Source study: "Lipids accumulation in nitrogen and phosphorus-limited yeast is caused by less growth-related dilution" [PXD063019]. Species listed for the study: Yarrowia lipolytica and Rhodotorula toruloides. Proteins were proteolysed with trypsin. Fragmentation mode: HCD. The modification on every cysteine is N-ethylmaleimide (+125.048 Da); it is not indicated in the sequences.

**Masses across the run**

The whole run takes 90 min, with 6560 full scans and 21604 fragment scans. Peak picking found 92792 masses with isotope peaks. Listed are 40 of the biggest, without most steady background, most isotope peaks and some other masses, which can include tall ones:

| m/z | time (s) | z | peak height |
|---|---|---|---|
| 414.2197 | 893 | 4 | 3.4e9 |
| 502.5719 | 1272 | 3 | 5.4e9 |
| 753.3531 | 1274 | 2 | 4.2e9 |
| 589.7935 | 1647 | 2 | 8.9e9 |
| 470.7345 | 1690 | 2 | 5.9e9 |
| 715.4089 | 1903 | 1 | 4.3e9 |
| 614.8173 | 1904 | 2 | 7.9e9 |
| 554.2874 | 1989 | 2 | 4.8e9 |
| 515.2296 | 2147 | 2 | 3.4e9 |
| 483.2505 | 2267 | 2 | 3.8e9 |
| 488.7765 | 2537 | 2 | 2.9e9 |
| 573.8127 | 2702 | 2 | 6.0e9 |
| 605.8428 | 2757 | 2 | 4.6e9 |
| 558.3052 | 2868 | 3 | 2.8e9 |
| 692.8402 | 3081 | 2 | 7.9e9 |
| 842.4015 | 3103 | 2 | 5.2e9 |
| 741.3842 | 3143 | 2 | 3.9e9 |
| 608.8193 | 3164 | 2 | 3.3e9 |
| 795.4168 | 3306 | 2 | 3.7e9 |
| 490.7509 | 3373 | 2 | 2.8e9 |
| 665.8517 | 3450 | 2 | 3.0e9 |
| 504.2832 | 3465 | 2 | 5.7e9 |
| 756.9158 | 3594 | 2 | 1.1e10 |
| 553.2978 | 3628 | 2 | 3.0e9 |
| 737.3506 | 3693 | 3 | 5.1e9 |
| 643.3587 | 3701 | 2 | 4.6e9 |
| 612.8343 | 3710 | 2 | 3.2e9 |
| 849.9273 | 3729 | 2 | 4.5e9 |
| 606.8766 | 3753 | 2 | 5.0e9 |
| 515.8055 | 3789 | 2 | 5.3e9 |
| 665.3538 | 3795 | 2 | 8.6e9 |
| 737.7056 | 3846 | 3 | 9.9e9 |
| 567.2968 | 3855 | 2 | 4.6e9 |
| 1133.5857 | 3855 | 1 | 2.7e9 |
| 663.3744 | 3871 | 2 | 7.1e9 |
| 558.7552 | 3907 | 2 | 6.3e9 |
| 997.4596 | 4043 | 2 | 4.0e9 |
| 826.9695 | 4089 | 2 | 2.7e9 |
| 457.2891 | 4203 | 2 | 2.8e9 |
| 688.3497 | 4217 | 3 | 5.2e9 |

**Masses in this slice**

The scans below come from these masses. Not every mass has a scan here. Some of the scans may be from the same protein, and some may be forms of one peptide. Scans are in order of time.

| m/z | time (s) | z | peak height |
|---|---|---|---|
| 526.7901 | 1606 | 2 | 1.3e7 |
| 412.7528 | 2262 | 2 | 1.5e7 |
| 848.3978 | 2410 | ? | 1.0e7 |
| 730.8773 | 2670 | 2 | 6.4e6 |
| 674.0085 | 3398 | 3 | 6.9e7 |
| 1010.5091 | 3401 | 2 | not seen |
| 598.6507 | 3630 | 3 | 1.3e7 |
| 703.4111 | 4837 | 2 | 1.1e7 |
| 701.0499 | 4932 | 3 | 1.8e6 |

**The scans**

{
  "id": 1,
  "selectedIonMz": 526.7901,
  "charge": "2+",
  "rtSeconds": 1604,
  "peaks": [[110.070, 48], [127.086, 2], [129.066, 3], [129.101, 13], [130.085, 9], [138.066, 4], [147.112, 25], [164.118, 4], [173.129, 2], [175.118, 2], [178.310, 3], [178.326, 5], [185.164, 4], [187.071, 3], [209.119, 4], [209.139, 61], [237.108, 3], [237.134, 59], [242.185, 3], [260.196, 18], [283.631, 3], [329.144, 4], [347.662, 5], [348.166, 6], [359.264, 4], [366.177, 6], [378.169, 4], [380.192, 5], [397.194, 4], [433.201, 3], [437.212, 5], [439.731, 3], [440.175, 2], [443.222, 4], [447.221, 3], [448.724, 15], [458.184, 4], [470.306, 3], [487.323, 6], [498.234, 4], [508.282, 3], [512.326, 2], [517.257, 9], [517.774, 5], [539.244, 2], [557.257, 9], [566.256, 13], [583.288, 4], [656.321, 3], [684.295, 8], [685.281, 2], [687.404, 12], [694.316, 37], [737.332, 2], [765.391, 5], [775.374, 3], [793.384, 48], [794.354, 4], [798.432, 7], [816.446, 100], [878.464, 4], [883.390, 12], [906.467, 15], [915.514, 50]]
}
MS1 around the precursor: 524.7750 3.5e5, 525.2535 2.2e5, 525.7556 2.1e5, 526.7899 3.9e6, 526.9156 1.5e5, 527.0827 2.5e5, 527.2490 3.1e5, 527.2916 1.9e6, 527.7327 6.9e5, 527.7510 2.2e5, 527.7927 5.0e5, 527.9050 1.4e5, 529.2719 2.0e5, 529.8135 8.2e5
Peptide call: HVEAEQVLK (confidence 99%)
From: FGENESH: predicted gene_2.1 protein (FGENESH: predicted gene_2.1, A0A0K3CCS8)
Interpreted peaks: 110.070 immonium H; 129.101 y1-18; 130.085 y1-17; 147.112 y1; 209.139 a2; 237.134 b2; 242.185 y2-18; 260.196 y2; 283.631 b5(2+); 329.144 int. AEQ; 347.662 b6(2+); 348.166 b3-18; 359.264 y3; 366.177 b3; 397.194 b7(2+); 437.212 b4; 458.184 int. EAEQ; 487.323 y4; 566.256 b5; 687.404 y6; 694.316 b6; 765.391 a7; 775.374 b7-18; 793.384 b7; 798.432 y7-18; 816.446 y7; 906.467 b8; 915.514 y8

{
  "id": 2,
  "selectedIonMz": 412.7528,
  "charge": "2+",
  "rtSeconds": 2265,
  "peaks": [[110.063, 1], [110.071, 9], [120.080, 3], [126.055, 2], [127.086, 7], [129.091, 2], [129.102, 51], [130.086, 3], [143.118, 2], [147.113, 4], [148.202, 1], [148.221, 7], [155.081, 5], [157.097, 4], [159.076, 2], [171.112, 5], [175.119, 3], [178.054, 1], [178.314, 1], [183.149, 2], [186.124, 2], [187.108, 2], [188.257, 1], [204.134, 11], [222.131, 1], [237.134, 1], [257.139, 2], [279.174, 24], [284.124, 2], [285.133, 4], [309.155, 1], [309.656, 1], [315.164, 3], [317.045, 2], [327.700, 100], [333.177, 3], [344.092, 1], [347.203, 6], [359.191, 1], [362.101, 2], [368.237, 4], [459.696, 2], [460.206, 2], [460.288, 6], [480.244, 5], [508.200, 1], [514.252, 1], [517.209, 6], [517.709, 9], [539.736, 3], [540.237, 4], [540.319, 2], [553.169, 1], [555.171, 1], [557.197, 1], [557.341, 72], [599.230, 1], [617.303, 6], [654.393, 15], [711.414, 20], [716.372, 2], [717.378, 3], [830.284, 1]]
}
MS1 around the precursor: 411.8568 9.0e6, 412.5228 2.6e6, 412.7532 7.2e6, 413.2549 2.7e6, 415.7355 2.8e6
Peptide call: LGPPITAR (confidence 95%)
From: Pre-rRNA processing protein Mrd1 (Rt10032_c15g5484, A0A511KM98)
Interpreted peaks: 127.086 int. GP-28; 143.118 a2; 155.081 int. GP; 171.112 b2; 175.119 y1; 222.131 y4-17(2+); 279.174 y5(2+); 327.700 y6(2+); 347.203 y3; 460.288 y4; 540.319 y5-17; 557.341 y5; 654.393 y6; 711.414 y7

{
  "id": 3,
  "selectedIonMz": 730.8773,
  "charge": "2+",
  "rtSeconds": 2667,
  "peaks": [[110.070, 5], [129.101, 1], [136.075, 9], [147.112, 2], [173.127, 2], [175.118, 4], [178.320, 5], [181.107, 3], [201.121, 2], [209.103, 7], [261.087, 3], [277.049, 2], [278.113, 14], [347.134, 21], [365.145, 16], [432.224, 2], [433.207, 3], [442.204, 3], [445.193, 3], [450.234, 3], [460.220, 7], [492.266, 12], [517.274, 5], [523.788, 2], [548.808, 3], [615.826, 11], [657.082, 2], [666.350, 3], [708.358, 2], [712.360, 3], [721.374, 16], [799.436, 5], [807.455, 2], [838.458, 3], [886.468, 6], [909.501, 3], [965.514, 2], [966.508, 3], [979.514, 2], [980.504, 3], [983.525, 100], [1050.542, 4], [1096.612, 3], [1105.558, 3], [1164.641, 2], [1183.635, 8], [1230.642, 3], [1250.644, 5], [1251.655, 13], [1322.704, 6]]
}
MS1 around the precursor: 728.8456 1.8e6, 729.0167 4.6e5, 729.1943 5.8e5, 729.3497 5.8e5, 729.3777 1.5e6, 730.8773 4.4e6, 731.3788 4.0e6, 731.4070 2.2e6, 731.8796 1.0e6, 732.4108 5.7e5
Peptide call: YNSLPSGSNGPVLR (confidence 90%)
From: Proteophosphoglycan ppg4 (AAT19DRAFT_13073, A0A2T0ADH0)
Interpreted peaks: 136.075 immonium Y; 173.127 int. SL-28; 175.118 y1; 201.121 int. SL; 261.087 b2-17; 278.113 b2; 347.134 b3-18; 365.145 b3; 460.220 b4-18; 492.266 y10(2+); 548.808 y11(2+); 799.436 y8; 886.468 y9; 965.514 y10-18; 983.525 y10; 1096.612 y11; 1183.635 y12

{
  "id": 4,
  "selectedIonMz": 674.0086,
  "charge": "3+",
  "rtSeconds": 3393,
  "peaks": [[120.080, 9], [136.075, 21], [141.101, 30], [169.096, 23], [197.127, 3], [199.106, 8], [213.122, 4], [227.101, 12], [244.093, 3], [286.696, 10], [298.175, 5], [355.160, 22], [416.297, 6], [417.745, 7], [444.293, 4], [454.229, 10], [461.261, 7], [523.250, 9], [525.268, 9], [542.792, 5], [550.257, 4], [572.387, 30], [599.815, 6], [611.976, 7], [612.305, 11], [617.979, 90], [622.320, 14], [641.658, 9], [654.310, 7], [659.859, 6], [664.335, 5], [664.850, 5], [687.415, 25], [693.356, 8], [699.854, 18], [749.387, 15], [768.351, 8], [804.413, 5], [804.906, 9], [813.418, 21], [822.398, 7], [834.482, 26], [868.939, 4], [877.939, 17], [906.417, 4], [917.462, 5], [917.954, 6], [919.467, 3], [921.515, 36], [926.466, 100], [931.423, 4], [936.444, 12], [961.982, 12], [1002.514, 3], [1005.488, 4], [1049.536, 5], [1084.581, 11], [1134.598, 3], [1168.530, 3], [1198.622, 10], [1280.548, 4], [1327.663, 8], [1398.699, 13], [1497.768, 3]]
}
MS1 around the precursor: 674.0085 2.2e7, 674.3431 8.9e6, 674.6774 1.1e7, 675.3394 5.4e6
Peptide call: PAPEQVAENYSFDGVIRK (confidence 99%)
From: S-formylglutathione hydrolase (FGENESH: predicted gene_10.302, A0A0K3CIW3)
Interpreted peaks: 120.080 immonium F; 136.075 immonium Y; 141.101 a2; 169.096 b2; 199.106 int. PE-28; 227.101 int. PE; 244.093 int. EN; 286.696 y5(2+); 355.160 int. PEQ; 416.297 y3; 417.745 y7(2+); 454.229 int. PEQV; 461.261 y8(2+); 523.250 b5; 525.268 int. PEQVA; 542.792 y9(2+); 572.387 y5; 599.815 y10(2+); 617.979 y16(3+); 622.320 b6; 641.658 y17(3+); 654.310 int. PEQVAE; 664.335 y11(2+); 687.415 y6; 693.356 b7; 699.854 y12(2+); 749.387 y13(2+); 804.413 y14-18(2+); 804.906 y14-17(2+); 813.418 y14(2+); 822.398 b8; 834.482 y7; 868.939 y15-18(2+); 877.939 y15(2+); 917.462 y16-18(2+); 917.954 y16-17(2+); 921.515 y8; 926.466 y16(2+); 936.444 b9; 961.982 y17(2+); 1084.581 y9; 1168.530 b11-18; 1198.622 y10; 1327.663 y11; 1398.699 y12; 1497.768 y13

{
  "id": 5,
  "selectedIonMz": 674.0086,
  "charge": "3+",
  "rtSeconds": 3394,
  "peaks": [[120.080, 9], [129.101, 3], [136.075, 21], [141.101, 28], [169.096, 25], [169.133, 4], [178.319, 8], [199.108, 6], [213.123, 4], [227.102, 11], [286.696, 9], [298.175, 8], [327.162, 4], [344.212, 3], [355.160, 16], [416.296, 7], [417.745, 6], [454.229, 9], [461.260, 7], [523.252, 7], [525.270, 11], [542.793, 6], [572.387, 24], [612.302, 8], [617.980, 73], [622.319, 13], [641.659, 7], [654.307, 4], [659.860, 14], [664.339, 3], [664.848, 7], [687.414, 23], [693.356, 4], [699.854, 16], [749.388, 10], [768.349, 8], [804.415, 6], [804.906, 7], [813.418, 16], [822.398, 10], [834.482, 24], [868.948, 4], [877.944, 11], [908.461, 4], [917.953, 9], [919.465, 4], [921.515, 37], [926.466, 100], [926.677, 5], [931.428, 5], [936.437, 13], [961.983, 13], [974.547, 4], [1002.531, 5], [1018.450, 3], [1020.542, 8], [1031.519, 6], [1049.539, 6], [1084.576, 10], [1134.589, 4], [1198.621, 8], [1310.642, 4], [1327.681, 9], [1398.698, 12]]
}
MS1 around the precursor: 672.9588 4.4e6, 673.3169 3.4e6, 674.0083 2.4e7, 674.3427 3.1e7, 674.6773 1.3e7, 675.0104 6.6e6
The same precursor as scan 4 and at about the same time. Shared peaks include that scan's y12(2+), y13(2+), y14(2+), y15(2+), y16(2+), y16(3+), y17(2+) and y17(3+).
Peptide call: PAPEQVAENYSFDGVIRK (confidence 99%)
From: S-formylglutathione hydrolase (FGENESH: predicted gene_10.302, A0A0K3CIW3)
Interpreted peaks: 120.080 immonium F; 129.101 y1-18; 136.075 immonium Y; 141.101 a2; 169.096 b2; 199.108 int. PE-28; 227.102 int. PE; 286.696 y5(2+); 344.212 y6(2+); 355.160 int. PEQ; 416.296 y3; 417.745 y7(2+); 454.229 int. PEQV; 461.260 y8(2+); 523.252 b5; 525.270 int. PEQVA; 542.793 y9(2+); 572.387 y5; 617.980 y16(3+); 622.319 b6; 641.659 y17(3+); 654.307 int. PEQVAE; 664.339 y11(2+); 687.414 y6; 693.356 b7; 699.854 y12(2+); 749.388 y13(2+); 804.415 y14-18(2+); 804.906 y14-17(2+); 813.418 y14(2+); 822.398 b8; 834.482 y7; 877.944 y15(2+); 917.953 y16-17(2+); 921.515 y8; 926.466 y16(2+); 936.437 b9; 961.983 y17(2+); 1084.576 y9; 1198.621 y10; 1310.642 y11-17; 1398.698 y12

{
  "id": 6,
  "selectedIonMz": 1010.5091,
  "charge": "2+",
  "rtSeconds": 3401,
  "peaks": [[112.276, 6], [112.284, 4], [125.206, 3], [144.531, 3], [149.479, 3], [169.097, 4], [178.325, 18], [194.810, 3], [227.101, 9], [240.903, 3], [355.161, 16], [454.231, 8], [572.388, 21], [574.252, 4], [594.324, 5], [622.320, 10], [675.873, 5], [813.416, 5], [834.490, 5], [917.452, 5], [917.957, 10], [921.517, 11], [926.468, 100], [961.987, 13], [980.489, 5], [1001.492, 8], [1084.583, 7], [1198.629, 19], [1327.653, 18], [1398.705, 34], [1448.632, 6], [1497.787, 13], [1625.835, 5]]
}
The same neutral mass as scan 4, at another charge and at about the same time. The peaks in common include scan 4's y9, y10, y11, y12, y13, y14(2+), y16(2+) and y17(2+).
Peptide call: PAPEQVAENYSFDGVIRK (confidence 99%)
From: S-formylglutathione hydrolase (FGENESH: predicted gene_10.302, A0A0K3CIW3)
Interpreted peaks: 169.097 b2; 227.101 int. PE; 355.161 int. PEQ; 454.231 int. PEQV; 572.388 y5; 594.324 a6; 622.320 b6; 813.416 y14(2+); 834.490 y7; 917.452 y16-18(2+); 917.957 y16-17(2+); 921.517 y8; 926.468 y16(2+); 961.987 y17(2+); 1001.492 precursor-18(2+); 1084.583 y9; 1198.629 y10; 1327.653 y11; 1398.705 y12; 1448.632 b13; 1497.787 y13; 1625.835 y14

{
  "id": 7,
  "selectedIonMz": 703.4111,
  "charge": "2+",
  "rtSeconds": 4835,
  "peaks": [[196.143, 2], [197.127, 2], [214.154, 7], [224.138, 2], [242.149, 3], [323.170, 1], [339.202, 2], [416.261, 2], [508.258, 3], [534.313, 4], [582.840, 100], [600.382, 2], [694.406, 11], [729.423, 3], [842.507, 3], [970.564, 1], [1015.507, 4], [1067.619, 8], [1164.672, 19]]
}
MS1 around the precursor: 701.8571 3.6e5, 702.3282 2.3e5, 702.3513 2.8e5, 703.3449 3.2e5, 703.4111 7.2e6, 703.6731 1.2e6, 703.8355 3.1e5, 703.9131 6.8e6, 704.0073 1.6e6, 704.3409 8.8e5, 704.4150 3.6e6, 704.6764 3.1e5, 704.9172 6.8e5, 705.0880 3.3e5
Peptide call: QLPPQLEAILQR (confidence 99%)
From: Pre-rRNA processing protein Mrd1 (Rt10032_c15g5484, A0A511KM98)
Interpreted peaks: 214.154 a2; 224.138 b2-18; 242.149 b2; 323.170 int. PPQ; 339.202 b3; 416.261 y3; 534.313 y9(2+); 582.840 y10(2+); 600.382 y5; 694.406 precursor-18(2+); 729.423 y6; 842.507 y7; 970.564 y8; 1067.619 y9; 1164.672 y10

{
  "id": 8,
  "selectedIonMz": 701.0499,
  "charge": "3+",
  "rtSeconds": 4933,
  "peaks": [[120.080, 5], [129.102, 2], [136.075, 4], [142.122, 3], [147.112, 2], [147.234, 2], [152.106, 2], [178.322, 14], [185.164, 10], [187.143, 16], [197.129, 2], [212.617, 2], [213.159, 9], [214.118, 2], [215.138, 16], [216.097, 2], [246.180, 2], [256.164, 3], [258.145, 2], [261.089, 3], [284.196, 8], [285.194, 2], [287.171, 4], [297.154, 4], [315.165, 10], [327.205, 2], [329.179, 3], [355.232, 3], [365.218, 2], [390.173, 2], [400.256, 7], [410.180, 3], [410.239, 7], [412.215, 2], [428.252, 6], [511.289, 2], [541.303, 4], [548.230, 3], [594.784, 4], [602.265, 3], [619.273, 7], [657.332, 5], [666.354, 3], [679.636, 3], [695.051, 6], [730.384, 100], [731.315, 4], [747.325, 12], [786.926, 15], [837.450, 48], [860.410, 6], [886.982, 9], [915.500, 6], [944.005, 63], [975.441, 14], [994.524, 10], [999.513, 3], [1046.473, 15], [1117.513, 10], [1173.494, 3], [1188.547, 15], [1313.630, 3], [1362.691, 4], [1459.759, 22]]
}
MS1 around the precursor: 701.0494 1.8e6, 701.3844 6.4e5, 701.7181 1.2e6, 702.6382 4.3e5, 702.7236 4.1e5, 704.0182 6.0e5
Peptide call: LTGGVTIPPLMDRDELFVK (confidence 99%)
From: Proteophosphoglycan ppg4 (AAT19DRAFT_13073, A0A2T0ADH0)
Interpreted peaks: 120.080 immonium F; 129.102 y1-18; 147.112 y1; 187.143 a2; 197.129 y3(2+); 214.118 int. GGV; 215.138 b2; 216.097 int. TGG; 246.180 y2; 258.145 int. GVT; 315.165 int. TGGV; 329.179 b4; 400.256 a5; 410.239 b5-18; 428.252 b5; 511.289 b6-18; 695.051 precursor-18(3+); 730.384 y12(2+); 786.926 y13(2+); 837.450 y14(2+); 886.982 y15(2+); 915.500 y16(2+); 944.005 y17(2+); 994.524 y18(2+); 1362.691 y11; 1459.759 y12

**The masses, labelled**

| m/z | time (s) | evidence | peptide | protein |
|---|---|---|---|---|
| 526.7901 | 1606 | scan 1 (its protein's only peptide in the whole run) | HVEAEQVLK | FGENESH: predicted gene_2.1 protein (A0A0K3CCS8) (rests on one peptide) |
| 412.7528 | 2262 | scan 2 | LGPPITAR | Pre-rRNA processing protein Mrd1 (A0A511KM98) |
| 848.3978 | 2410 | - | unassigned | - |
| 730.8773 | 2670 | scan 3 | YNSLPSGSNGPVLR | Proteophosphoglycan ppg4 (A0A2T0ADH0) |
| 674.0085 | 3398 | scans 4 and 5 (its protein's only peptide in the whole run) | PAPEQVAENYSFDGVIRK | S-formylglutathione hydrolase (A0A0K3CIW3) (rests on one peptide) |
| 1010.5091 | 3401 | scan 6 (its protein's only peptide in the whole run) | PAPEQVAENYSFDGVIRK | S-formylglutathione hydrolase (A0A0K3CIW3) (rests on one peptide) |
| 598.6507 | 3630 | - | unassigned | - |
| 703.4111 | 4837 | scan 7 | QLPPQLEAILQR | Pre-rRNA processing protein Mrd1 (A0A511KM98) |
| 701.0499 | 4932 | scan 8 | LTGGVTIPPLMDRDELFVK | Proteophosphoglycan ppg4 (A0A2T0ADH0) |

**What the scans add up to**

- Scans 2 and 7: 2 peptides of Pre-rRNA processing protein Mrd1 (Rt10032_c15g5484, A0A511KM98). These scans cover residues 53-64 and 361-368 of its 1213 residues.
- Scans 3 and 8: 2 peptides of Proteophosphoglycan ppg4 (AAT19DRAFT_13073, A0A2T0ADH0). These scans cover residues 59-72 and 927-945 of its 1730 residues.